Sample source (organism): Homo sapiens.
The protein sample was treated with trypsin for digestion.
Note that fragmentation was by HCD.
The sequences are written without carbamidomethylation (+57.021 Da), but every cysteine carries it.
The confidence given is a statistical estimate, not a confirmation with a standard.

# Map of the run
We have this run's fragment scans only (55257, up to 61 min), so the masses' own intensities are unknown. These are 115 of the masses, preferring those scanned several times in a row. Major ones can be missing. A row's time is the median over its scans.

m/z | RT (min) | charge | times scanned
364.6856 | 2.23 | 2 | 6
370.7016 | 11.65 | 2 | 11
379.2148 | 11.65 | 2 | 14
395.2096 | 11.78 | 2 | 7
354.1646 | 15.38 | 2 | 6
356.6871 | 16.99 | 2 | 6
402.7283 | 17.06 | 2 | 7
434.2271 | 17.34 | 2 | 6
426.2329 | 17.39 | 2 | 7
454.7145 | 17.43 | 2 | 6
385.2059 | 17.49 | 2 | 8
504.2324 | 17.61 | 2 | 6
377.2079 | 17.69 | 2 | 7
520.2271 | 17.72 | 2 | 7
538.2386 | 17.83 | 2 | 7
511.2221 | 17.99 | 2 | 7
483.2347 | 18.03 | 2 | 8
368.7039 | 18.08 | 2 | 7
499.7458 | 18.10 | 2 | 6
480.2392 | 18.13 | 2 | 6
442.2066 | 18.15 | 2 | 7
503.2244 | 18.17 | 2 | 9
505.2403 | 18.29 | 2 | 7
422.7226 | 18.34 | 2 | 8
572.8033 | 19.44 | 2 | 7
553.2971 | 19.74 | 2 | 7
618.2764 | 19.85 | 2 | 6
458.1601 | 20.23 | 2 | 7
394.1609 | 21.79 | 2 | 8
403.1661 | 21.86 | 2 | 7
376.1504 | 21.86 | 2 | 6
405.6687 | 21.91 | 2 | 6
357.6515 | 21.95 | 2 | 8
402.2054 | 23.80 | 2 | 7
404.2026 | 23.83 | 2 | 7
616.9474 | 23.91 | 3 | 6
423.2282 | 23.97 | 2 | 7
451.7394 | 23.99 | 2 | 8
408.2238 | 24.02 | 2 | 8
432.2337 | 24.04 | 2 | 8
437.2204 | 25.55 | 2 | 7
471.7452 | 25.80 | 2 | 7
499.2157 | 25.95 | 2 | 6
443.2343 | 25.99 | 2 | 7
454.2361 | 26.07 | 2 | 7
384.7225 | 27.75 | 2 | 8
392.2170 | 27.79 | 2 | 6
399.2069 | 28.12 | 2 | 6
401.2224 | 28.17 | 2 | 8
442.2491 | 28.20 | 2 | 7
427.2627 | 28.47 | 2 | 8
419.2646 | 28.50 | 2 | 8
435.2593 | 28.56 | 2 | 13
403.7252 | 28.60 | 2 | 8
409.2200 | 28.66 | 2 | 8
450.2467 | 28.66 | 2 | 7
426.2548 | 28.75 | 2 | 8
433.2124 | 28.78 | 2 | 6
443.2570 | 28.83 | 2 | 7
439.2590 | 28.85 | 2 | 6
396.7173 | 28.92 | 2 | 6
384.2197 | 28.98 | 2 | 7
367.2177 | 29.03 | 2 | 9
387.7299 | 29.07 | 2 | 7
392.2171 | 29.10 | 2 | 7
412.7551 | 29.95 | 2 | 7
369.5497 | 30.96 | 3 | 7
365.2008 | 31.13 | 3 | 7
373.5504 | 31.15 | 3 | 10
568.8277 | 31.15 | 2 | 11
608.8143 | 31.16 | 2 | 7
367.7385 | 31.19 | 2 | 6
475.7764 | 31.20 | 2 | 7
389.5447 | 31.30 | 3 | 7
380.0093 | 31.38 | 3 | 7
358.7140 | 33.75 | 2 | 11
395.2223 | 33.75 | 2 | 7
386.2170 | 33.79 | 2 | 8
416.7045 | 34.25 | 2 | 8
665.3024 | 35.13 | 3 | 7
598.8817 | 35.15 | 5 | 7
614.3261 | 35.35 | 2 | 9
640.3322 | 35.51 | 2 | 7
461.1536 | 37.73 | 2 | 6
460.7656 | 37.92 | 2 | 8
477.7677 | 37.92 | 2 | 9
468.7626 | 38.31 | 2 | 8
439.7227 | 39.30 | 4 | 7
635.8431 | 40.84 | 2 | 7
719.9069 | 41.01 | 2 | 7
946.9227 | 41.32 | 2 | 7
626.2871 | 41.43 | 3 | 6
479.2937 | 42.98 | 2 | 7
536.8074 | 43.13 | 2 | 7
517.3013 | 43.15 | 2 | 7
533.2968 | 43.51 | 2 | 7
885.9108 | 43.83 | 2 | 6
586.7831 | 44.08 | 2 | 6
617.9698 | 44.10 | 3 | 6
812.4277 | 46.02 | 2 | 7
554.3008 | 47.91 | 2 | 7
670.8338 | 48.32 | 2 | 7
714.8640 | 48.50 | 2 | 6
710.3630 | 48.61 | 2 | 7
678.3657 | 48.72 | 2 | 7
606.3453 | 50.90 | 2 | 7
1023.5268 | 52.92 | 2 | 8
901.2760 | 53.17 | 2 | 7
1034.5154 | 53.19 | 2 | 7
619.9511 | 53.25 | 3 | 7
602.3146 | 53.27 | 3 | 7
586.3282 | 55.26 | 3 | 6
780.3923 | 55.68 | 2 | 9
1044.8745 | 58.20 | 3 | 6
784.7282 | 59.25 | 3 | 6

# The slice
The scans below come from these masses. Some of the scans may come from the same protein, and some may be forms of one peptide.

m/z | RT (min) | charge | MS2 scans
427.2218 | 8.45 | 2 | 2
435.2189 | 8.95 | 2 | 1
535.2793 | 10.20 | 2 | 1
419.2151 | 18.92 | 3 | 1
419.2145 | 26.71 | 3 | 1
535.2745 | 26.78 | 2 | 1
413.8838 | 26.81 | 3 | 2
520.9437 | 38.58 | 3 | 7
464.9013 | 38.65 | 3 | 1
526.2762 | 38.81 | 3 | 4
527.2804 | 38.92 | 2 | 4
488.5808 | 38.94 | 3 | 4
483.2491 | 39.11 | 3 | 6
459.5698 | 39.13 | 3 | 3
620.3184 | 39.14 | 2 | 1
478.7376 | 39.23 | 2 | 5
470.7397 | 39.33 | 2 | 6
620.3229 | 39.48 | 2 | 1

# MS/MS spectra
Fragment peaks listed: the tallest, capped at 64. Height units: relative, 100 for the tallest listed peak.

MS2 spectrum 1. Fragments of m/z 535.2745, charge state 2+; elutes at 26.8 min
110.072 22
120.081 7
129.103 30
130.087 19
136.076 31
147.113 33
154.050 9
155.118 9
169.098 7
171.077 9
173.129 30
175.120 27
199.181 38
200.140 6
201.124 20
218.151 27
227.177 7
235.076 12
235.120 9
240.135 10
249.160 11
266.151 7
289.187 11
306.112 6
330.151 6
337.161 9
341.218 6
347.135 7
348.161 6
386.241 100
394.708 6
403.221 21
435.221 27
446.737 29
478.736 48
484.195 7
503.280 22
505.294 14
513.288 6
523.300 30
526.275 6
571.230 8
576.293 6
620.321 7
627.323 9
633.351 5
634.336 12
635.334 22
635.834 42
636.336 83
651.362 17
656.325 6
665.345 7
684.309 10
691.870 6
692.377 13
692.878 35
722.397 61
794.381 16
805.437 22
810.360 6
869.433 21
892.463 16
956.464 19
What each peak is:
m/z 147.113: y1
m/z 218.151: y2
m/z 289.187: y3
m/z 386.241: y4
m/z 523.300: y5
m/z 651.362: y6
m/z 722.397: y7
m/z 869.433: y8
m/z 435.221: y8++
m/z 956.464: y9
m/z 478.736: y9++
m/z 201.124: b2
m/z 348.161: b3
m/z 684.309: b6
m/z 129.103: y1-H2O
m/z 130.087: y1-NH3
m/z 200.140: y2-H2O
m/z 634.336: y6-NH3
m/z 805.437: y8-CH4SO
m/z 403.221: y8-CH4SO++
m/z 892.463: y9-CH4SO
m/z 446.737: y9-CH4SO++
m/z 330.151: b3-H2O
m/z 620.321: b6-CH4SO
m/z 173.129: a2
m/z 503.280: parent-CH4SO++
m/z 526.275: parent-H2O++
m/z 169.098: int PA
m/z 235.076: int SM(ox)
m/z 235.120: int HP
m/z 240.135: int PAA
m/z 306.112: int SM(ox)A
m/z 337.161: int AQH
m/z 484.195: int M(ox)AQH
m/z 110.072: H immonium
First choice: LSM(ox)AQHPAAK, probability 0.90
Protein: Phosphoenolpyruvate carboxykinase, cytosolic [GTP] (PCK1, P35558)

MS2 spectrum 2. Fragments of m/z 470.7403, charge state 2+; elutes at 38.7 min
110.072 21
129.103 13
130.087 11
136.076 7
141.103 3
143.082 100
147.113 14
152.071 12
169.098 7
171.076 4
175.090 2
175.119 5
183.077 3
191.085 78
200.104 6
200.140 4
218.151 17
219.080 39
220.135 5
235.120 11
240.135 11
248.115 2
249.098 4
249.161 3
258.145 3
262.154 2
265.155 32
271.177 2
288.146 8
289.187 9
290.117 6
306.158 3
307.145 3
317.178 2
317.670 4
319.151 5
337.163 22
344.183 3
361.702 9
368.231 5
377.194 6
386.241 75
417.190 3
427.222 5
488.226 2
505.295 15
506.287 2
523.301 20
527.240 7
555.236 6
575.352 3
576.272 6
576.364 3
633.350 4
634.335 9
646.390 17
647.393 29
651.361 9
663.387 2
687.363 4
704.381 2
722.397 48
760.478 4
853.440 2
Compared with scan 1, this peptide measures about 129.07 Da lighter. Shared peaks include that scan's y1, y2, y3, y4, y5, y6 and y7. Shifted by that mass: scan 1's b6 to 555.236 (b5 here).
What each peak is:
m/z 147.113: y1
m/z 218.151: y2
m/z 289.187: y3
m/z 386.241: y4
m/z 523.301: y5
m/z 262.154: y5++
m/z 651.361: y6
m/z 722.397: y7
m/z 361.702: y7++
m/z 853.440: y8
m/z 427.222: y8++
m/z 219.080: b2
m/z 290.117: b3
m/z 555.236: b5
m/z 129.103: y1-H2O
m/z 130.087: y1-NH3
m/z 200.140: y2-H2O
m/z 271.177: y3-H2O
m/z 368.231: y4-H2O
m/z 634.335: y6-NH3
m/z 317.670: y6-NH3++
m/z 191.085: a2
m/z 527.240: a5
m/z 141.103: int PA-CO
m/z 143.082: int AA
m/z 169.098: int PA
m/z 200.104: int AQ
m/z 235.120: int HP
m/z 240.135: int PAA
m/z 306.158: int HPA
m/z 337.163: int AQH
m/z 377.194: int HPAA
m/z 110.072: H immonium
First choice: SMAQHPAAK, probability 0.99
Protein: Phosphoenolpyruvate carboxykinase, cytosolic [GTP] (PCK1, P35558)

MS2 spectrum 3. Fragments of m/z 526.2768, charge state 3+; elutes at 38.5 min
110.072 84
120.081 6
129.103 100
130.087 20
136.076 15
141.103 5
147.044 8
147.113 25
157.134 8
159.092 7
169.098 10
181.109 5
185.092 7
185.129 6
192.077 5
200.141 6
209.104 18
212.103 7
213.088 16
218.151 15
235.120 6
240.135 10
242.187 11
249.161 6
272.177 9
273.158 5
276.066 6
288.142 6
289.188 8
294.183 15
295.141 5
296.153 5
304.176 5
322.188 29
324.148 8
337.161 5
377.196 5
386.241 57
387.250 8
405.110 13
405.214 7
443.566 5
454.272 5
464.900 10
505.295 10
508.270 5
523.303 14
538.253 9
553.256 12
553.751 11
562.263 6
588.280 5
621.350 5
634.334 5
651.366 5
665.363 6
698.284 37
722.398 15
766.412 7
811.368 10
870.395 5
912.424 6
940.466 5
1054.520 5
Against scan 1, the neutral mass is about 507.27 Da heavier. Shared peaks include that scan's y1, y2, y3, y4, y5, y6 and y7.
What each peak is:
m/z 147.113: y1
m/z 218.151: y2
m/z 289.188: y3
m/z 386.241: y4
m/z 523.303: y5
m/z 651.366: y6
m/z 722.398: y7
m/z 464.900: y12+++
m/z 185.129: b2
m/z 322.188: b3
m/z 508.270: b4
m/z 621.350: b5
m/z 1054.520: b9
m/z 129.103: y1-H2O
m/z 130.087: y1-NH3
m/z 200.141: y2-H2O
m/z 634.334: y6-NH3
m/z 304.176: b3-H2O
m/z 157.134: a2
m/z 240.135: int PAA
m/z 337.161: int AQH
m/z 377.196: int HPAA
m/z 110.072: H immonium
m/z 159.092: W immonium
First choice: LAHWLSM(ox)AQHPAAK, probability 0.98
Protein: Phosphoenolpyruvate carboxykinase, cytosolic [GTP] (PCK1, P35558)

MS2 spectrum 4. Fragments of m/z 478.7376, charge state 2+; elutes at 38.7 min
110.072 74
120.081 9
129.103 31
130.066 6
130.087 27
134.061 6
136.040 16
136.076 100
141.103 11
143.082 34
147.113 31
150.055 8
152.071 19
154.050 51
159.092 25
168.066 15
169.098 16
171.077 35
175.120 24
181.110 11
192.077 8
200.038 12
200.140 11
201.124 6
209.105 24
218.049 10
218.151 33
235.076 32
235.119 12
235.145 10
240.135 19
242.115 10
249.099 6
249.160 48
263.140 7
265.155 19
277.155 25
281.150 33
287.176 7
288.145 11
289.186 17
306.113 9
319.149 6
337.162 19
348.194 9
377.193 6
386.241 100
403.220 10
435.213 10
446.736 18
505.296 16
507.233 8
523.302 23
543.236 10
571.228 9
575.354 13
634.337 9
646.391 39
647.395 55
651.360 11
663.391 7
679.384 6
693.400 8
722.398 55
Relative to scan 2, the neutral mass is about 15.99 Da heavier. Recurring here: that scan's y1, y2, y3, y4, y5, y6 and y7. Shifted by that mass: that scan's b2 to 235.076, b3 to 306.113, b5 to 571.228.
What each peak is:
m/z 147.113: y1
m/z 218.151: y2
m/z 289.186: y3
m/z 386.241: y4
m/z 523.302: y5
m/z 651.360: y6
m/z 722.398: y7
m/z 235.076: b2
m/z 306.113: b3
m/z 571.228: b5
m/z 129.103: y1-H2O
m/z 130.087: y1-NH3
m/z 200.140: y2-H2O
m/z 201.124: y2-NH3
m/z 634.337: y6-NH3
m/z 171.077: b2-CH4SO
m/z 242.115: b3-CH4SO
m/z 507.233: b5-CH4SO
m/z 543.236: a5
m/z 446.736: parent-CH4SO++
m/z 240.135: int PAA
m/z 337.162: int AQH
m/z 377.193: int HPAA
m/z 110.072: H immonium
First choice: SM(ox)AQHPAAK, probability 0.99
Protein: Phosphoenolpyruvate carboxykinase, cytosolic [GTP] (PCK1, P35558)

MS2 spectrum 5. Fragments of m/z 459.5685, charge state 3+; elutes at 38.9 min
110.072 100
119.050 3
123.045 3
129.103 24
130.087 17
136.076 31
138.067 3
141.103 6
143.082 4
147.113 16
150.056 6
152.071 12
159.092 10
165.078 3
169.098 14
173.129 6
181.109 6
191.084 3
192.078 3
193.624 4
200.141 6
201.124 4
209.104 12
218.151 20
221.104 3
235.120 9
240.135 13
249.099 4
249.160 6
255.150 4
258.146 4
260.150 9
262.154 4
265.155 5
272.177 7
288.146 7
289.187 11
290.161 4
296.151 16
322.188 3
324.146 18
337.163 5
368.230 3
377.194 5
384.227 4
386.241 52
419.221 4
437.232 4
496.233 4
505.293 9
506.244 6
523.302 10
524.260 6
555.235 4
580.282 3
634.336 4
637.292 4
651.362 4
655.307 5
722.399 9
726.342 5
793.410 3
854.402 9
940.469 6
Compared with scan 2, this peptide measures about 436.22 Da heavier. Recurring here: that scan's y1, y2, y3, y4, y5, y5++, y6 and y7. Shifted by that mass: scan 2's b2 to 655.307 (b5 here), b3 to 726.342 (b6 here).
What each peak is:
m/z 147.113: y1
m/z 218.151: y2
m/z 289.187: y3
m/z 386.241: y4
m/z 193.624: y4++
m/z 523.302: y5
m/z 262.154: y5++
m/z 651.362: y6
m/z 722.399: y7
m/z 940.469: y9
m/z 324.146: b2
m/z 437.232: b3
m/z 524.260: b4
m/z 655.307: b5
m/z 726.342: b6
m/z 854.402: b7
m/z 496.233: b8++
m/z 580.282: b10++
m/z 129.103: y1-H2O
m/z 130.087: y1-NH3
m/z 200.141: y2-H2O
m/z 201.124: y2-NH3
m/z 368.230: y4-H2O
m/z 634.336: y6-NH3
m/z 419.221: b3-H2O
m/z 637.292: b5-H2O
m/z 296.151: a2
m/z 141.103: int PA-CO
m/z 143.082: int AA
m/z 169.098: int PA
m/z 235.120: int HP
m/z 240.135: int PAA
m/z 337.163: int AQH
m/z 377.194: int HPAA
m/z 110.072: H immonium
m/z 159.092: W immonium
First choice: HWLSMAQHPAAK, probability 0.99
Protein: Phosphoenolpyruvate carboxykinase, cytosolic [GTP] (PCK1, P35558)

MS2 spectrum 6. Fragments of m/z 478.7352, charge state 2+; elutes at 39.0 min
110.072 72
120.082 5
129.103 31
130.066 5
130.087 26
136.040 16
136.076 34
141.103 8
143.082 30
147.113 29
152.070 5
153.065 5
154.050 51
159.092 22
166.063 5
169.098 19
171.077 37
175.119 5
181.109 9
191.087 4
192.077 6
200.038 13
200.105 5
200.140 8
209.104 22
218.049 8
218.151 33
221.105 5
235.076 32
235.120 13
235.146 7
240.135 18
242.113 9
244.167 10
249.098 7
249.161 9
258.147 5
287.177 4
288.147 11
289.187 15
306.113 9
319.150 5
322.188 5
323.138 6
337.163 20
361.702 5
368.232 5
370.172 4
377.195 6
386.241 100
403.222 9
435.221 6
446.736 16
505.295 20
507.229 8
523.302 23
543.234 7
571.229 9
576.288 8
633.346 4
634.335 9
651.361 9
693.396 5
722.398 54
The same precursor as scan 4 and at about the same time. Recurring here: that scan's b5, y1, y2, y3, y4, y5, y6 and y7.
What each peak is:
m/z 147.113: y1
m/z 218.151: y2
m/z 289.187: y3
m/z 386.241: y4
m/z 523.302: y5
m/z 651.361: y6
m/z 722.398: y7
m/z 361.702: y7++
m/z 435.221: y8++
m/z 235.076: b2
m/z 306.113: b3
m/z 571.229: b5
m/z 129.103: y1-H2O
m/z 130.087: y1-NH3
m/z 200.140: y2-H2O
m/z 368.232: y4-H2O
m/z 634.335: y6-NH3
m/z 403.222: y8-CH4SO++
m/z 171.077: b2-CH4SO
m/z 242.113: b3-CH4SO
m/z 370.172: b4-CH4SO
m/z 543.234: a5
m/z 446.736: parent-CH4SO++
m/z 141.103: int PA-CO
m/z 143.082: int AA
m/z 169.098: int PA
m/z 200.105: int AQ
m/z 235.120: int HP
m/z 240.135: int PAA
m/z 337.163: int AQH
m/z 377.195: int HPAA
m/z 110.072: H immonium
First choice: SM(ox)AQHPAAK, probability 0.99
Protein: Phosphoenolpyruvate carboxykinase, cytosolic [GTP] (PCK1, P35558)

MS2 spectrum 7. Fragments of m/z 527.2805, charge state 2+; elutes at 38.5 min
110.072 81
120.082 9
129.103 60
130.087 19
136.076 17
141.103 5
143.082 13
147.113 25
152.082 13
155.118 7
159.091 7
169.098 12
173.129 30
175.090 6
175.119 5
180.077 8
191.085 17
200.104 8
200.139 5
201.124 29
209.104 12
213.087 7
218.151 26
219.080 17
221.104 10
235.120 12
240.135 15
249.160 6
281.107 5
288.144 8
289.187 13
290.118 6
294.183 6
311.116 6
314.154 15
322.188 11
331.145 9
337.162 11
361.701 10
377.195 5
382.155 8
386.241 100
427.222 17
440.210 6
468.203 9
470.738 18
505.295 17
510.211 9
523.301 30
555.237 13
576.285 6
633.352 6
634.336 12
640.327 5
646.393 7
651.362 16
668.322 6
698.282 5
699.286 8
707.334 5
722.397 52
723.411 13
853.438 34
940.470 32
Against scan 1, the neutral mass is about 15.99 Da lighter. Shared peaks include scan 1's b2, y1, y2, y3, y4, y5, y6 and y7. Shifted by that mass, divided by the ion's charge: that scan's b6 to 668.322, y8 to 853.438, y8++ to 427.222, y9 to 940.470, y9++ to 470.738.
What each peak is:
m/z 147.113: y1
m/z 218.151: y2
m/z 289.187: y3
m/z 386.241: y4
m/z 523.301: y5
m/z 651.362: y6
m/z 722.397: y7
m/z 361.701: y7++
m/z 853.438: y8
m/z 427.222: y8++
m/z 940.470: y9
m/z 470.738: y9++
m/z 201.124: b2
m/z 668.322: b6
m/z 129.103: y1-H2O
m/z 130.087: y1-NH3
m/z 200.139: y2-H2O
m/z 634.336: y6-NH3
m/z 314.154: b3-H2O
m/z 173.129: a2
m/z 640.327: a6
m/z 141.103: int PA-CO
m/z 143.082: int AA
m/z 169.098: int PA
m/z 191.085: int SM-CO
m/z 200.104: int AQ
m/z 219.080: int SM
m/z 235.120: int HP
m/z 240.135: int PAA
m/z 290.118: int SMA
m/z 331.145: int MAQ
m/z 337.162: int AQH
m/z 377.195: int HPAA
m/z 468.203: int MAQH
m/z 110.072: H immonium
First choice: LSMAQHPAAK, probability 0.99
Protein: Phosphoenolpyruvate carboxykinase, cytosolic [GTP] (PCK1, P35558)

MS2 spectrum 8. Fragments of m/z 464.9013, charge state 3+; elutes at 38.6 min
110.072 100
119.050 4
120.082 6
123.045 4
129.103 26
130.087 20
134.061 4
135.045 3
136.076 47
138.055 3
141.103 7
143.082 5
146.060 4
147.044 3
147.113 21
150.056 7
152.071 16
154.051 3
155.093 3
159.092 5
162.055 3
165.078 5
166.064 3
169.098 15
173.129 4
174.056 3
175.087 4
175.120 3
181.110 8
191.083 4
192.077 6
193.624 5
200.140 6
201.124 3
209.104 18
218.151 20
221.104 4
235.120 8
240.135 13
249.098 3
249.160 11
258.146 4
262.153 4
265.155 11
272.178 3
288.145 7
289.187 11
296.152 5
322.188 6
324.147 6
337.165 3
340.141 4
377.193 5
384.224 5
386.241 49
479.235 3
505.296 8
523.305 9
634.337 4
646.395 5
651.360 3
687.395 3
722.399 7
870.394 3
Against scan 5, the neutral mass is about 16.00 Da heavier. Shared peaks include scan 5's y2, y3, y4, y4++, y5, y5++, y6 and y7. Shifted by that mass: scan 5's b7 to 870.394.
What each peak is:
m/z 147.113: y1
m/z 218.151: y2
m/z 289.187: y3
m/z 386.241: y4
m/z 193.624: y4++
m/z 523.305: y5
m/z 262.153: y5++
m/z 651.360: y6
m/z 722.399: y7
m/z 324.147: b2
m/z 870.394: b7
m/z 129.103: y1-H2O
m/z 130.087: y1-NH3
m/z 200.140: y2-H2O
m/z 201.124: y2-NH3
m/z 634.337: y6-NH3
m/z 296.152: a2
m/z 141.103: int PA-CO
m/z 143.082: int AA
m/z 169.098: int PA
m/z 235.120: int HP
m/z 240.135: int PAA
m/z 337.165: int AQH
m/z 377.193: int HPAA
m/z 110.072: H immonium
m/z 159.092: W immonium
First choice: HWLSM(ox)AQHPAAK, probability 0.95
Protein: Phosphoenolpyruvate carboxykinase, cytosolic [GTP] (PCK1, P35558)

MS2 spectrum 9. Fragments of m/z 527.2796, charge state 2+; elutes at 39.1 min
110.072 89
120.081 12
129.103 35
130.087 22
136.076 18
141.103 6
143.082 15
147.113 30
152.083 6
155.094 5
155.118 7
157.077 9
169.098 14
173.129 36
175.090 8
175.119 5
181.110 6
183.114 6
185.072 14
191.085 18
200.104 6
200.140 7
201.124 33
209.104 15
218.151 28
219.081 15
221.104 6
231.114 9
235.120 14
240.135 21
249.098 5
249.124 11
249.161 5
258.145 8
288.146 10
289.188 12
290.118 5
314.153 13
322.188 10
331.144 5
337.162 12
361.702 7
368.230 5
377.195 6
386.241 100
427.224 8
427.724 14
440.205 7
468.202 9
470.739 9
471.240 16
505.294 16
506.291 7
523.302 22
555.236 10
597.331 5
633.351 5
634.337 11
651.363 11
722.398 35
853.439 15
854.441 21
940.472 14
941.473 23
The same precursor as scan 7. Recurring here: scan 7's y5, y6, y7, y7++, y8, y8++, y9 and y9++.
What each peak is:
m/z 147.113: y1
m/z 218.151: y2
m/z 289.188: y3
m/z 386.241: y4
m/z 523.302: y5
m/z 651.363: y6
m/z 722.398: y7
m/z 361.702: y7++
m/z 853.439: y8
m/z 427.224: y8++
m/z 940.472: y9
m/z 470.739: y9++
m/z 201.124: b2
m/z 129.103: y1-H2O
m/z 130.087: y1-NH3
m/z 200.140: y2-H2O
m/z 368.230: y4-H2O
m/z 634.337: y6-NH3
m/z 183.114: b2-H2O
m/z 314.153: b3-H2O
m/z 173.129: a2
m/z 141.103: int PA-CO
m/z 143.082: int AA
m/z 169.098: int PA
m/z 191.085: int SM-CO
m/z 200.104: int AQ
m/z 219.081: int SM
m/z 235.120: int HP
m/z 240.135: int PAA
m/z 290.118: int SMA
m/z 331.144: int MAQ
m/z 337.162: int AQH
m/z 377.195: int HPAA
m/z 468.202: int MAQH
m/z 110.072: H immonium
First choice: LSMAQHPAAK, probability 0.99
Protein: Phosphoenolpyruvate carboxykinase, cytosolic [GTP] (PCK1, P35558)

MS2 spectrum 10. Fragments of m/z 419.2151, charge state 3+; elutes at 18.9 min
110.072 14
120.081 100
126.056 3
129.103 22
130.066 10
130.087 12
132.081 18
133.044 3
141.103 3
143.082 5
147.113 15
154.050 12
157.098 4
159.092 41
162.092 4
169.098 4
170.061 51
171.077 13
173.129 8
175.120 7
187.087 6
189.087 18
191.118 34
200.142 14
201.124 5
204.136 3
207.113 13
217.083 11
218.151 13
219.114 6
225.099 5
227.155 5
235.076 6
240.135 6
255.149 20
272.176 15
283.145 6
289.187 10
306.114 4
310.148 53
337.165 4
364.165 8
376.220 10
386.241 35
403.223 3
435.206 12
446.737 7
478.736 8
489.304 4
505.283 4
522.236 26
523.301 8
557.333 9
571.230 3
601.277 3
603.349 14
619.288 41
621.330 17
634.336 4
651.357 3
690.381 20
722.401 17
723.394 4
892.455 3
Compared with scan 8, this peptide measures about 137.06 Da lighter. Shared peaks include scan 8's y1, y2, y3, y4, y5, y6 and y7.
What each peak is:
m/z 147.113: y1
m/z 218.151: y2
m/z 289.187: y3
m/z 386.241: y4
m/z 523.301: y5
m/z 651.357: y6
m/z 722.401: y7
m/z 478.736: y9++
m/z 129.103: y1-H2O
m/z 130.087: y1-NH3
m/z 201.124: y2-NH3
m/z 634.336: y6-NH3
m/z 446.737: y9-CH4SO++
m/z 272.176: a2
m/z 240.135: int PAA
m/z 306.114: int SM(ox)A
m/z 337.165: int AQH
m/z 110.072: H immonium
m/z 159.092: W immonium
First choice: WLSM(ox)AQHPAAK, probability 0.99
Protein: Phosphoenolpyruvate carboxykinase, cytosolic [GTP] (PCK1, P35558)

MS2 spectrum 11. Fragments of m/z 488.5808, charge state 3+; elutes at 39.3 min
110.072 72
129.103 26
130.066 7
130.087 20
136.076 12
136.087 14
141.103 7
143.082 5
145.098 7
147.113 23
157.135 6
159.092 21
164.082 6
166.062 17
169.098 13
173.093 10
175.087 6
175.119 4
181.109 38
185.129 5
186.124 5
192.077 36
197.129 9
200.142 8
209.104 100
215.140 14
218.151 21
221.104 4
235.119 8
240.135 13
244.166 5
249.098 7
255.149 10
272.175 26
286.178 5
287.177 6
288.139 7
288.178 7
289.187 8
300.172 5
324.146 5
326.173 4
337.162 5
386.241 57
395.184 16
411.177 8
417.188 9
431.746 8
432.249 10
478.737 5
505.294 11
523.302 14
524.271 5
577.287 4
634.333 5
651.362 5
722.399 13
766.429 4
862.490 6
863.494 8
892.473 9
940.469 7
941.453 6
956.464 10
Against scan 8, the neutral mass is about 71.04 Da heavier. Recurring here: that scan's y1, y2, y3, y4, y5, y6 and y7. Moved by the same mass: that scan's b2 to 395.184 (b3 here).
What each peak is:
m/z 147.113: y1
m/z 218.151: y2
m/z 289.187: y3
m/z 145.098: y3++
m/z 386.241: y4
m/z 523.302: y5
m/z 651.362: y6
m/z 722.399: y7
m/z 956.464: y9
m/z 478.737: y9++
m/z 209.104: b2
m/z 395.184: b3
m/z 129.103: y1-H2O
m/z 130.087: y1-NH3
m/z 200.142: y2-H2O
m/z 634.333: y6-NH3
m/z 892.473: y9-CH4SO
m/z 577.287: b5-H2O
m/z 181.109: a2
m/z 141.103: int PA-CO
m/z 143.082: int AA
m/z 169.098: int PA
m/z 235.119: int HP
m/z 240.135: int PAA
m/z 272.175: int WL-CO
m/z 300.172: int WL
m/z 324.146: int HW
m/z 337.162: int AQH
m/z 110.072: H immonium
m/z 159.092: W immonium
First choice: AHWLSM(ox)AQHPAAK, probability 0.98
Protein: Phosphoenolpyruvate carboxykinase, cytosolic [GTP] (PCK1, P35558)

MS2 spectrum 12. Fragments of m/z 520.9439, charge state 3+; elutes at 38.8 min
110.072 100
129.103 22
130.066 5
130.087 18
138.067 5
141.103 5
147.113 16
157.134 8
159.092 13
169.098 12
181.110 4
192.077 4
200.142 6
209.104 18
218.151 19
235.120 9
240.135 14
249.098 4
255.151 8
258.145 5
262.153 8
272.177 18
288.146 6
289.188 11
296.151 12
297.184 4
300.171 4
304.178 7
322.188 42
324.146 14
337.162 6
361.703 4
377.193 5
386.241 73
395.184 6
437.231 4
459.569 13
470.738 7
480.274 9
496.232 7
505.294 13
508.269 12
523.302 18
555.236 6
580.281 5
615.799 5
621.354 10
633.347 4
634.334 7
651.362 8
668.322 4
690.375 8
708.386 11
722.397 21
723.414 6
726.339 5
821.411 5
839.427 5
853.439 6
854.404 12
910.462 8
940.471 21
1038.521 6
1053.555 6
Compared with scan 3, this peptide measures about 16.00 Da lighter. Recurring here: that scan's b5, y1, y2, y3, y4, y5, y6 and y7. Shifted by that mass, divided by the ion's charge: scan 3's b9 to 1038.521, y12+++ to 459.569.
What each peak is:
m/z 147.113: y1
m/z 218.151: y2
m/z 289.188: y3
m/z 386.241: y4
m/z 523.302: y5
m/z 262.153: y5++
m/z 651.362: y6
m/z 722.397: y7
m/z 361.703: y7++
m/z 853.439: y8
m/z 940.471: y9
m/z 470.738: y9++
m/z 1053.555: y10
m/z 459.569: y12+++
m/z 322.188: b3
m/z 508.269: b4
m/z 621.354: b5
m/z 708.386: b6
m/z 839.427: b7
m/z 910.462: b8
m/z 1038.521: b9
m/z 129.103: y1-H2O
m/z 130.087: y1-NH3
m/z 200.142: y2-H2O
m/z 634.334: y6-NH3
m/z 304.178: b3-H2O
m/z 690.375: b6-H2O
m/z 821.411: b7-H2O
m/z 157.134: a2
m/z 480.274: a4
m/z 141.103: int PA-CO
m/z 169.098: int PA
m/z 181.110: int AH-CO
m/z 209.104: int AH
m/z 235.120: int HP
m/z 240.135: int PAA
m/z 272.177: int WL-CO
m/z 296.151: int HW-CO
m/z 300.171: int WL
m/z 324.146: int HW
m/z 337.162: int AQH
m/z 377.193: int HPAA
m/z 395.184: int AHW
m/z 437.231: int HWL
m/z 110.072: H immonium
m/z 159.092: W immonium
First choice: LAHWLSMAQHPAAK, probability 0.99
Protein: Phosphoenolpyruvate carboxykinase, cytosolic [GTP] (PCK1, P35558)

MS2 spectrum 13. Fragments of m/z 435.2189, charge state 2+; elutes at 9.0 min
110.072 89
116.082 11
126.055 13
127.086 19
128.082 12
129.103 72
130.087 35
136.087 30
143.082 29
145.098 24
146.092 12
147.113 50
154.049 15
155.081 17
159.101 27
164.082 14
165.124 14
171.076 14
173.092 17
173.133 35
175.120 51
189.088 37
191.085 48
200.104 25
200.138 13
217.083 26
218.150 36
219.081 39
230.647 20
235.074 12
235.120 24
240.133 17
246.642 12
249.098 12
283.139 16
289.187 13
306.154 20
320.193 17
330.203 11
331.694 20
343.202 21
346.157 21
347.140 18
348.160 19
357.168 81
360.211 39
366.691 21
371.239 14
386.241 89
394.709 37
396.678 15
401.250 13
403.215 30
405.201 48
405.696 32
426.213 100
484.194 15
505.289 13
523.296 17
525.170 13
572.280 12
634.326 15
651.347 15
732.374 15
Against scan 6, the neutral mass is about 87.03 Da lighter. The peaks in common include that scan's y1, y2, y3, y4, y5 and y6. Shifted by that mass: that scan's b3 to 219.081 (b2 here), b5 to 484.194 (b4 here).
What each peak is:
m/z 147.113: y1
m/z 218.150: y2
m/z 289.187: y3
m/z 386.241: y4
m/z 523.296: y5
m/z 651.347: y6
m/z 219.081: b2
m/z 347.140: b3
m/z 484.194: b4
m/z 129.103: y1-H2O
m/z 130.087: y1-NH3
m/z 200.138: y2-H2O
m/z 634.326: y6-NH3
m/z 155.081: b2-CH4SO
m/z 283.139: b3-CH4SO
m/z 191.085: a2
m/z 426.213: parent-H2O++
m/z 240.133: int PAA
m/z 306.154: int HPA
m/z 110.072: H immonium
First choice: M(ox)AQHPAAK, probability 0.99
Protein: Phosphoenolpyruvate carboxykinase, cytosolic [GTP] (PCK1, P35558)

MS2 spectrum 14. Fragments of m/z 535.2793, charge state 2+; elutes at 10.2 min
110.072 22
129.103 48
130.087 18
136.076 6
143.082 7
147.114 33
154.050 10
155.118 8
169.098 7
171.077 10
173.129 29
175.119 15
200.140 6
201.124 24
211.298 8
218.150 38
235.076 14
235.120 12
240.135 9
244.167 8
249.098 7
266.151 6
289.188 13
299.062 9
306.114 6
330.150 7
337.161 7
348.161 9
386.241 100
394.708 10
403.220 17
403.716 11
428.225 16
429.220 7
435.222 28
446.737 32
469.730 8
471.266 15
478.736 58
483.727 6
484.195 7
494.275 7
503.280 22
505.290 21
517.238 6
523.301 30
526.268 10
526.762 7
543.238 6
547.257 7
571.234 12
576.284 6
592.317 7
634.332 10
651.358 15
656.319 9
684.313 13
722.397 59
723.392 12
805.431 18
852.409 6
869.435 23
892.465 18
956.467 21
Same precursor as scan 1, but 17 min earlier. Recurring here: that scan's y4, y5, y6, y7, y8, y8++, y9 and y9++.
What each peak is:
m/z 147.114: y1
m/z 218.150: y2
m/z 289.188: y3
m/z 386.241: y4
m/z 523.301: y5
m/z 651.358: y6
m/z 722.397: y7
m/z 869.435: y8
m/z 435.222: y8++
m/z 956.467: y9
m/z 478.736: y9++
m/z 201.124: b2
m/z 348.161: b3
m/z 547.257: b5
m/z 684.313: b6
m/z 852.409: b8
m/z 129.103: y1-H2O
m/z 130.087: y1-NH3
m/z 200.140: y2-H2O
m/z 634.332: y6-NH3
m/z 805.431: y8-CH4SO
m/z 403.220: y8-CH4SO++
m/z 892.465: y9-CH4SO
m/z 446.737: y9-CH4SO++
m/z 469.730: y9-H2O++
m/z 330.150: b3-H2O
m/z 173.129: a2
m/z 656.319: a6
m/z 503.280: parent-CH4SO++
m/z 526.268: parent-H2O++
m/z 526.762: parent-NH3++
m/z 143.082: int AA
m/z 169.098: int PA
m/z 235.076: int SM(ox)
m/z 235.120: int HP
m/z 240.135: int PAA
m/z 306.114: int SM(ox)A
m/z 337.161: int AQH
m/z 110.072: H immonium
First choice: LSM(ox)AQHPAAK, probability 0.99
Protein: Phosphoenolpyruvate carboxykinase, cytosolic [GTP] (PCK1, P35558)

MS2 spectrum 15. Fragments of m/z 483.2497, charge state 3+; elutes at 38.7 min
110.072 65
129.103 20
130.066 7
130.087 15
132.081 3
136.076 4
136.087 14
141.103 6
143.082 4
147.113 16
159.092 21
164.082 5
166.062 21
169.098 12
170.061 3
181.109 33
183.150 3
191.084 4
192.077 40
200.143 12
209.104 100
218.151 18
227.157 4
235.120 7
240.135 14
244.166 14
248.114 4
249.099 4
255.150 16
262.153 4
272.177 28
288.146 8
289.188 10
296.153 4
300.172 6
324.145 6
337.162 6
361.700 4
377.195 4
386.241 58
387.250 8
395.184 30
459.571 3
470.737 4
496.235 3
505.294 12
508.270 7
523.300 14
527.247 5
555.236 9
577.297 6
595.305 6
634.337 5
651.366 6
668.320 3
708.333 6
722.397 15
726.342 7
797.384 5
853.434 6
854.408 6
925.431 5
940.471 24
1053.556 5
Compared with scan 11, this peptide measures about 15.99 Da lighter. Recurring here: scan 11's b3, y1, y2, y3, y4, y5, y6 and y7. Moved by the same mass, divided by the ion's charge: scan 11's y9 to 940.471, y9++ to 470.737.
What each peak is:
m/z 147.113: y1
m/z 218.151: y2
m/z 289.188: y3
m/z 386.241: y4
m/z 523.300: y5
m/z 262.153: y5++
m/z 651.366: y6
m/z 722.397: y7
m/z 361.700: y7++
m/z 853.434: y8
m/z 940.471: y9
m/z 470.737: y9++
m/z 1053.556: y10
m/z 459.571: y12+++
m/z 209.104: b2
m/z 395.184: b3
m/z 508.270: b4
m/z 595.305: b5
m/z 726.342: b6
m/z 797.384: b7
m/z 925.431: b8
m/z 129.103: y1-H2O
m/z 130.087: y1-NH3
m/z 634.337: y6-NH3
m/z 708.333: b6-H2O
m/z 181.109: a2
m/z 141.103: int PA-CO
m/z 143.082: int AA
m/z 169.098: int PA
m/z 235.120: int HP
m/z 240.135: int PAA
m/z 272.177: int WL-CO
m/z 296.153: int HW-CO
m/z 300.172: int WL
m/z 324.145: int HW
m/z 337.162: int AQH
m/z 377.195: int HPAA
m/z 110.072: H immonium
m/z 159.092: W immonium
First choice: AHWLSMAQHPAAK, probability 0.99
Protein: Phosphoenolpyruvate carboxykinase, cytosolic [GTP] (PCK1, P35558)

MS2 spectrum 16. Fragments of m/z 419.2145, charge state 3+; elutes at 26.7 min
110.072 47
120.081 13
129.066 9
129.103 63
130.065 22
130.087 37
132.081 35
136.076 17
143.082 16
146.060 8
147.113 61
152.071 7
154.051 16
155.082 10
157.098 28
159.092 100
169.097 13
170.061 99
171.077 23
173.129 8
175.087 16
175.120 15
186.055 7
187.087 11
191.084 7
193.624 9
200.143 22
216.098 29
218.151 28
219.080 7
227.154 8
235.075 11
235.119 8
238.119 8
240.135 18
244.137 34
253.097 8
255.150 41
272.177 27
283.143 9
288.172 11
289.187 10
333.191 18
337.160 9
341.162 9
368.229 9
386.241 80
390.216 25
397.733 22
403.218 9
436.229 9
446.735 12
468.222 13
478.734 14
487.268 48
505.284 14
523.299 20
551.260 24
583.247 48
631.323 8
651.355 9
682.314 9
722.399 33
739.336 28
Same precursor as scan 10, but 8 min later. The peaks in common include that scan's y1, y2, y3, y4, y5, y6, y7 and y9++.
What each peak is:
m/z 147.113: y1
m/z 218.151: y2
m/z 289.187: y3
m/z 386.241: y4
m/z 193.624: y4++
m/z 523.299: y5
m/z 651.355: y6
m/z 722.399: y7
m/z 478.734: y9++
m/z 129.103: y1-H2O
m/z 130.087: y1-NH3
m/z 368.229: y4-H2O
m/z 446.735: y9-CH4SO++
m/z 272.177: a2
m/z 240.135: int PAA
m/z 337.160: int AQH
m/z 110.072: H immonium
m/z 159.092: W immonium
First choice: WLSM(ox)AQHPAAK, probability 0.99
Protein: Phosphoenolpyruvate carboxykinase, cytosolic [GTP] (PCK1, P35558)

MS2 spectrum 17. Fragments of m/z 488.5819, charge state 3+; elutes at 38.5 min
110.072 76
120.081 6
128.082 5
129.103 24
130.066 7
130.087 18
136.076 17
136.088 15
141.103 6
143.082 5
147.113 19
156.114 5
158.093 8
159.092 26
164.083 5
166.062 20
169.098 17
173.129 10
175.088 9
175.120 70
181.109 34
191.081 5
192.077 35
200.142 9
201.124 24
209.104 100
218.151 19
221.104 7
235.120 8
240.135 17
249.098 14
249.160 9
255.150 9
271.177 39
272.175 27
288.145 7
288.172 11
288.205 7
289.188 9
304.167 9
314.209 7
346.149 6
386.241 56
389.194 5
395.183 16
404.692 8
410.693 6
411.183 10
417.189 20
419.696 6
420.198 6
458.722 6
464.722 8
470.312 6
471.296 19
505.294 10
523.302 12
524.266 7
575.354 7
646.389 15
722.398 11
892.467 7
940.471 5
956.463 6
The same precursor as scan 11. Shared peaks include scan 11's b3, y1, y2, y3, y4, y5, y7 and y9.
What each peak is:
m/z 147.113: y1
m/z 218.151: y2
m/z 289.188: y3
m/z 386.241: y4
m/z 523.302: y5
m/z 722.398: y7
m/z 956.463: y9
m/z 209.104: b2
m/z 395.183: b3
m/z 129.103: y1-H2O
m/z 130.087: y1-NH3
m/z 200.142: y2-H2O
m/z 201.124: y2-NH3
m/z 271.177: y3-H2O
m/z 892.467: y9-CH4SO
m/z 181.109: a2
m/z 141.103: int PA-CO
m/z 143.082: int AA
m/z 169.098: int PA
m/z 235.120: int HP
m/z 240.135: int PAA
m/z 524.266: int HWLS
m/z 110.072: H immonium
m/z 159.092: W immonium
First choice: AHWLSM(ox)AQHPAAK, probability 0.80; AHW(ox)LSMAQHPAAK, probability 0.20
Protein: Phosphoenolpyruvate carboxykinase, cytosolic [GTP] (PCK1, P35558)

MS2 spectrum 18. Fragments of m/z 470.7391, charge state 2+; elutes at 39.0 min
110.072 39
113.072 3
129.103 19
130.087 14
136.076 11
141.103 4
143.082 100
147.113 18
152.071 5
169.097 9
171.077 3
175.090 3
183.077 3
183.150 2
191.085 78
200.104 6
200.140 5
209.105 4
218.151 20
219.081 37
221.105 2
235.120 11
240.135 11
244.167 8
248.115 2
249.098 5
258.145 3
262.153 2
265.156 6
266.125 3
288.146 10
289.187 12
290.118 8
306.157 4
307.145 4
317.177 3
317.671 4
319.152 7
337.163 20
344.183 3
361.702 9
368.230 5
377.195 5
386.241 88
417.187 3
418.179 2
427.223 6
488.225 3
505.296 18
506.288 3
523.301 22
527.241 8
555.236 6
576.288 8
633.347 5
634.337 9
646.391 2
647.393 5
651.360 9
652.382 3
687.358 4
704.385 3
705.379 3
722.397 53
The same precursor as scan 2 and at about the same time. The peaks in common include scan 2's y3, y4, y5, y5++, y6, y7, y7++ and y8++.
What each peak is:
m/z 147.113: y1
m/z 218.151: y2
m/z 289.187: y3
m/z 386.241: y4
m/z 523.301: y5
m/z 262.153: y5++
m/z 651.360: y6
m/z 722.397: y7
m/z 361.702: y7++
m/z 427.223: y8++
m/z 219.081: b2
m/z 290.118: b3
m/z 418.179: b4
m/z 555.236: b5
m/z 129.103: y1-H2O
m/z 130.087: y1-NH3
m/z 200.140: y2-H2O
m/z 368.230: y4-H2O
m/z 634.337: y6-NH3
m/z 317.671: y6-NH3++
m/z 191.085: a2
m/z 527.241: a5
m/z 141.103: int PA-CO
m/z 143.082: int AA
m/z 169.097: int PA
m/z 200.104: int AQ
m/z 235.120: int HP
m/z 240.135: int PAA
m/z 266.125: int QH
m/z 306.157: int HPA
m/z 337.163: int AQH
m/z 377.195: int HPAA
m/z 110.072: H immonium
First choice: SMAQHPAAK, probability 0.99
Protein: Phosphoenolpyruvate carboxykinase, cytosolic [GTP] (PCK1, P35558)

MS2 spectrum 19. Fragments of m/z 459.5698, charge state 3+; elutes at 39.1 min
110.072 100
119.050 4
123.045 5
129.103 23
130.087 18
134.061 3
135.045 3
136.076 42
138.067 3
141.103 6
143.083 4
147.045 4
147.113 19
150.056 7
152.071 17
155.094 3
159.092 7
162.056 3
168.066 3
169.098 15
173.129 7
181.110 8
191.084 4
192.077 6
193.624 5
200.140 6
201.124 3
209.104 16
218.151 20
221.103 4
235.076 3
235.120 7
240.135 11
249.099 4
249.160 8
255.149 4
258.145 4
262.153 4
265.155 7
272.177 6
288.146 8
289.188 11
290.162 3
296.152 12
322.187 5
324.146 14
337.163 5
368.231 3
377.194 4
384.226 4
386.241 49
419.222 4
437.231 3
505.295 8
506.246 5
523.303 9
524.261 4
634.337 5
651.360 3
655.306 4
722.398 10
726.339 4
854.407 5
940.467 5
Same precursor as scan 5 and at about the same time. Shared peaks include that scan's y3, y4, y4++, y5, y5++, y6, y7 and y9.
What each peak is:
m/z 147.113: y1
m/z 218.151: y2
m/z 289.188: y3
m/z 386.241: y4
m/z 193.624: y4++
m/z 523.303: y5
m/z 262.153: y5++
m/z 651.360: y6
m/z 722.398: y7
m/z 940.467: y9
m/z 324.146: b2
m/z 437.231: b3
m/z 524.261: b4
m/z 655.306: b5
m/z 726.339: b6
m/z 854.407: b7
m/z 129.103: y1-H2O
m/z 130.087: y1-NH3
m/z 200.140: y2-H2O
m/z 201.124: y2-NH3
m/z 368.231: y4-H2O
m/z 634.337: y6-NH3
m/z 419.222: b3-H2O
m/z 506.246: b4-H2O
m/z 296.152: a2
m/z 141.103: int PA-CO
m/z 143.083: int AA
m/z 169.098: int PA
m/z 235.120: int HP
m/z 240.135: int PAA
m/z 337.163: int AQH
m/z 377.194: int HPAA
m/z 110.072: H immonium
m/z 159.092: W immonium
First choice: HWLSMAQHPAAK, probability 0.99
Protein: Phosphoenolpyruvate carboxykinase, cytosolic [GTP] (PCK1, P35558)

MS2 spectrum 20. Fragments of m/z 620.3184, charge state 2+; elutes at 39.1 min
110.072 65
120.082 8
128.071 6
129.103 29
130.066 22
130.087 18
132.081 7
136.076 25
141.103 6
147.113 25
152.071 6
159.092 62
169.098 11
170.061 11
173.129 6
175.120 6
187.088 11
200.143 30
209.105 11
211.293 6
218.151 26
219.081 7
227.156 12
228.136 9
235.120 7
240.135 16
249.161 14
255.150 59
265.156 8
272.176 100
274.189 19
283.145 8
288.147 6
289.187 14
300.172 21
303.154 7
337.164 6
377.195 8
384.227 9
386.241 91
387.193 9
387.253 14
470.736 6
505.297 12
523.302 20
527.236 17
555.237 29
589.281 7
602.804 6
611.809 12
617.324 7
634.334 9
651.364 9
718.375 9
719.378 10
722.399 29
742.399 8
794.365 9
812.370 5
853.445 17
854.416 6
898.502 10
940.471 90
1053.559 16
Compared with scan 16, the neutral mass is about 16.00 Da lighter. Shared peaks include that scan's y1, y2, y3, y4, y5, y6 and y7. Moved by the same mass, divided by the ion's charge: scan 16's y9++ to 470.736.
What each peak is:
m/z 147.113: y1
m/z 218.151: y2
m/z 289.187: y3
m/z 386.241: y4
m/z 523.302: y5
m/z 651.364: y6
m/z 722.399: y7
m/z 853.445: y8
m/z 940.471: y9
m/z 470.736: y9++
m/z 1053.559: y10
m/z 300.172: b2
m/z 589.281: b5
m/z 129.103: y1-H2O
m/z 130.087: y1-NH3
m/z 634.334: y6-NH3
m/z 272.176: a2
m/z 611.809: parent-NH3++
m/z 141.103: int PA-CO
m/z 169.098: int PA
m/z 219.081: int SM
m/z 235.120: int HP
m/z 240.135: int PAA
m/z 337.164: int AQH
m/z 377.195: int HPAA
m/z 110.072: H immonium
m/z 159.092: W immonium
First choice: WLSMAQHPAAK, probability 0.99
Protein: Phosphoenolpyruvate carboxykinase, cytosolic [GTP] (PCK1, P35558)

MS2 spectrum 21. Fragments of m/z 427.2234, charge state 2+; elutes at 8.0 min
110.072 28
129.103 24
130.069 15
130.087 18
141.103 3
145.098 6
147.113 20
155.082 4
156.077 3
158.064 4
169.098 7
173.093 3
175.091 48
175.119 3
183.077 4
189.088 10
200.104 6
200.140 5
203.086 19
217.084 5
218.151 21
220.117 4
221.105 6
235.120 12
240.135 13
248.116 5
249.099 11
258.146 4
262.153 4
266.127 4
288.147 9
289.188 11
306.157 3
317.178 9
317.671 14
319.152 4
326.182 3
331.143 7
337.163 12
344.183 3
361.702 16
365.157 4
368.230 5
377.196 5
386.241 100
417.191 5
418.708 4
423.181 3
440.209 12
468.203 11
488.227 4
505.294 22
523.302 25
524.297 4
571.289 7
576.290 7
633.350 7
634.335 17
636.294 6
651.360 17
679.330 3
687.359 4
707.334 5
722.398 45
Relative to scan 13, this peptide measures about 15.99 Da lighter. Recurring here: that scan's y1, y2, y3, y4, y5 and y6. Moved by the same mass: that scan's b2 to 203.086, b3 to 331.143, b4 to 468.203.
What each peak is:
m/z 147.113: y1
m/z 218.151: y2
m/z 289.188: y3
m/z 386.241: y4
m/z 523.302: y5
m/z 262.153: y5++
m/z 651.360: y6
m/z 326.182: y6++
m/z 722.398: y7
m/z 361.702: y7++
m/z 203.086: b2
m/z 331.143: b3
m/z 468.203: b4
m/z 636.294: b6
m/z 707.334: b7
m/z 129.103: y1-H2O
m/z 130.087: y1-NH3
m/z 200.140: y2-H2O
m/z 368.230: y4-H2O
m/z 634.335: y6-NH3
m/z 317.671: y6-NH3++
m/z 175.091: a2
m/z 440.209: a4
m/z 418.708: parent-NH3++
m/z 141.103: int PA-CO
m/z 169.098: int PA
m/z 200.104: int AQ
m/z 235.120: int HP
m/z 240.135: int PAA
m/z 266.127: int QH
m/z 306.157: int HPA
m/z 337.163: int AQH
m/z 377.196: int HPAA
m/z 110.072: H immonium
First choice: MAQHPAAK, probability 0.99
Protein: Phosphoenolpyruvate carboxykinase, cytosolic [GTP] (PCK1, P35558)

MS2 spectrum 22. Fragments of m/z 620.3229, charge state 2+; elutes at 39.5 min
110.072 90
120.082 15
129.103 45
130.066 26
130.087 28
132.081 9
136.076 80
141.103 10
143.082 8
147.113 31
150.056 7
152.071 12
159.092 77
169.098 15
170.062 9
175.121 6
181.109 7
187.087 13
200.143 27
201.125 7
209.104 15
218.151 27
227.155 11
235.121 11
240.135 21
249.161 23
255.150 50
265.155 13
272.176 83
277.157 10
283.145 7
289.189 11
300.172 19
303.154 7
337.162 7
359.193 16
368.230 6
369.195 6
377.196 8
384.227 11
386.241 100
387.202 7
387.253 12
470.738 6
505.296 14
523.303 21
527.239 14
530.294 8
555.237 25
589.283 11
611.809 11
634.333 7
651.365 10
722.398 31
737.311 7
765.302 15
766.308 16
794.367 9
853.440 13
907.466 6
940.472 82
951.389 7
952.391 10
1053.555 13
Same precursor as scan 20 and at about the same time. Shared peaks include scan 20's y4, y5, y6, y7, y8, y9, y9++ and y10.
What each peak is:
m/z 147.113: y1
m/z 218.151: y2
m/z 289.189: y3
m/z 386.241: y4
m/z 523.303: y5
m/z 651.365: y6
m/z 722.398: y7
m/z 853.440: y8
m/z 940.472: y9
m/z 470.738: y9++
m/z 1053.555: y10
m/z 300.172: b2
m/z 387.202: b3
m/z 589.283: b5
m/z 129.103: y1-H2O
m/z 130.087: y1-NH3
m/z 201.125: y2-NH3
m/z 368.230: y4-H2O
m/z 634.333: y6-NH3
m/z 369.195: b3-H2O
m/z 272.176: a2
m/z 611.809: parent-NH3++
m/z 141.103: int PA-CO
m/z 143.082: int AA
m/z 169.098: int PA
m/z 235.121: int HP
m/z 240.135: int PAA
m/z 337.162: int AQH
m/z 377.196: int HPAA
m/z 110.072: H immonium
m/z 159.092: W immonium
First choice: WLSMAQHPAAK, probability 0.99
Protein: Phosphoenolpyruvate carboxykinase, cytosolic [GTP] (PCK1, P35558)

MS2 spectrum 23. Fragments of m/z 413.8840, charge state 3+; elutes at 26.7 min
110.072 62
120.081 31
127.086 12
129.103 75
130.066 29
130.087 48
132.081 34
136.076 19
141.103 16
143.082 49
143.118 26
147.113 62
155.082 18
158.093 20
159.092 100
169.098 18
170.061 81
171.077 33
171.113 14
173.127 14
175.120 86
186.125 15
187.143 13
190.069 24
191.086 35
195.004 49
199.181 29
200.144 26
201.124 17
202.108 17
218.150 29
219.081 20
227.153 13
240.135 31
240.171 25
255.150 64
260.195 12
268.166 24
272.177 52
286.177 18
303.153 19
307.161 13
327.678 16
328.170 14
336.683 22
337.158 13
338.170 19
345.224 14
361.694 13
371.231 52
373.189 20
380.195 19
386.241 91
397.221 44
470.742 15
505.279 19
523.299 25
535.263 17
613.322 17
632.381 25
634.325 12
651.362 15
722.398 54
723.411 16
The same neutral mass as scan 22, in a different charge state, but 13 min earlier. Recurring here: scan 22's y1, y2, y4, y5, y6, y7 and y9++.
What each peak is:
m/z 147.113: y1
m/z 218.150: y2
m/z 386.241: y4
m/z 523.299: y5
m/z 651.362: y6
m/z 722.398: y7
m/z 470.742: y9++
m/z 129.103: y1-H2O
m/z 130.087: y1-NH3
m/z 201.124: y2-NH3
m/z 634.325: y6-NH3
m/z 272.177: a2
m/z 240.135: int PAA
m/z 110.072: H immonium
m/z 159.092: W immonium
First choice: WLSMAQHPAAK, probability 0.99
Protein: Phosphoenolpyruvate carboxykinase, cytosolic [GTP] (PCK1, P35558)

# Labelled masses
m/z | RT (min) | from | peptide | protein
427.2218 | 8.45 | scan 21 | MAQHPAAK | PCK1
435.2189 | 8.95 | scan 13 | M(ox)AQHPAAK | PCK1
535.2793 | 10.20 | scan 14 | LSM(ox)AQHPAAK | PCK1
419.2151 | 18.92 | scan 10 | WLSM(ox)AQHPAAK | PCK1
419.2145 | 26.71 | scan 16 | WLSM(ox)AQHPAAK | PCK1
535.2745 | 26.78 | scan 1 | LSM(ox)AQHPAAK | PCK1
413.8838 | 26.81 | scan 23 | WLSMAQHPAAK | PCK1
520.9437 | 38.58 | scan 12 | LAHWLSMAQHPAAK | PCK1
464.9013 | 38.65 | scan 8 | HWLSM(ox)AQHPAAK | PCK1
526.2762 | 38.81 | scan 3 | LAHWLSM(ox)AQHPAAK | PCK1
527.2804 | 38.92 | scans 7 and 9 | LSMAQHPAAK | PCK1
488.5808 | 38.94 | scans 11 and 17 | AHWLSM(ox)AQHPAAK | PCK1
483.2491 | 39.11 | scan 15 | AHWLSMAQHPAAK | PCK1
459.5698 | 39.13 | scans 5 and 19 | HWLSMAQHPAAK | PCK1
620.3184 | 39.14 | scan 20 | WLSMAQHPAAK | PCK1
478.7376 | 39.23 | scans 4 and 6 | SM(ox)AQHPAAK | PCK1
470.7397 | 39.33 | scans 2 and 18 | SMAQHPAAK | PCK1
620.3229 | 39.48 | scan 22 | WLSMAQHPAAK | PCK1

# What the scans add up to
- Scans 1, 2, 3, 4, 5, 6, 7, 8, 9, 10, 11, 12, 13, 14, 15, 16, 17, 18, 19, 20, 21, 22 and 23: 7 peptides of Phosphoenolpyruvate carboxykinase, cytosolic [GTP] (PCK1, P35558). These scans cover residues 494-507 of its 622 residues.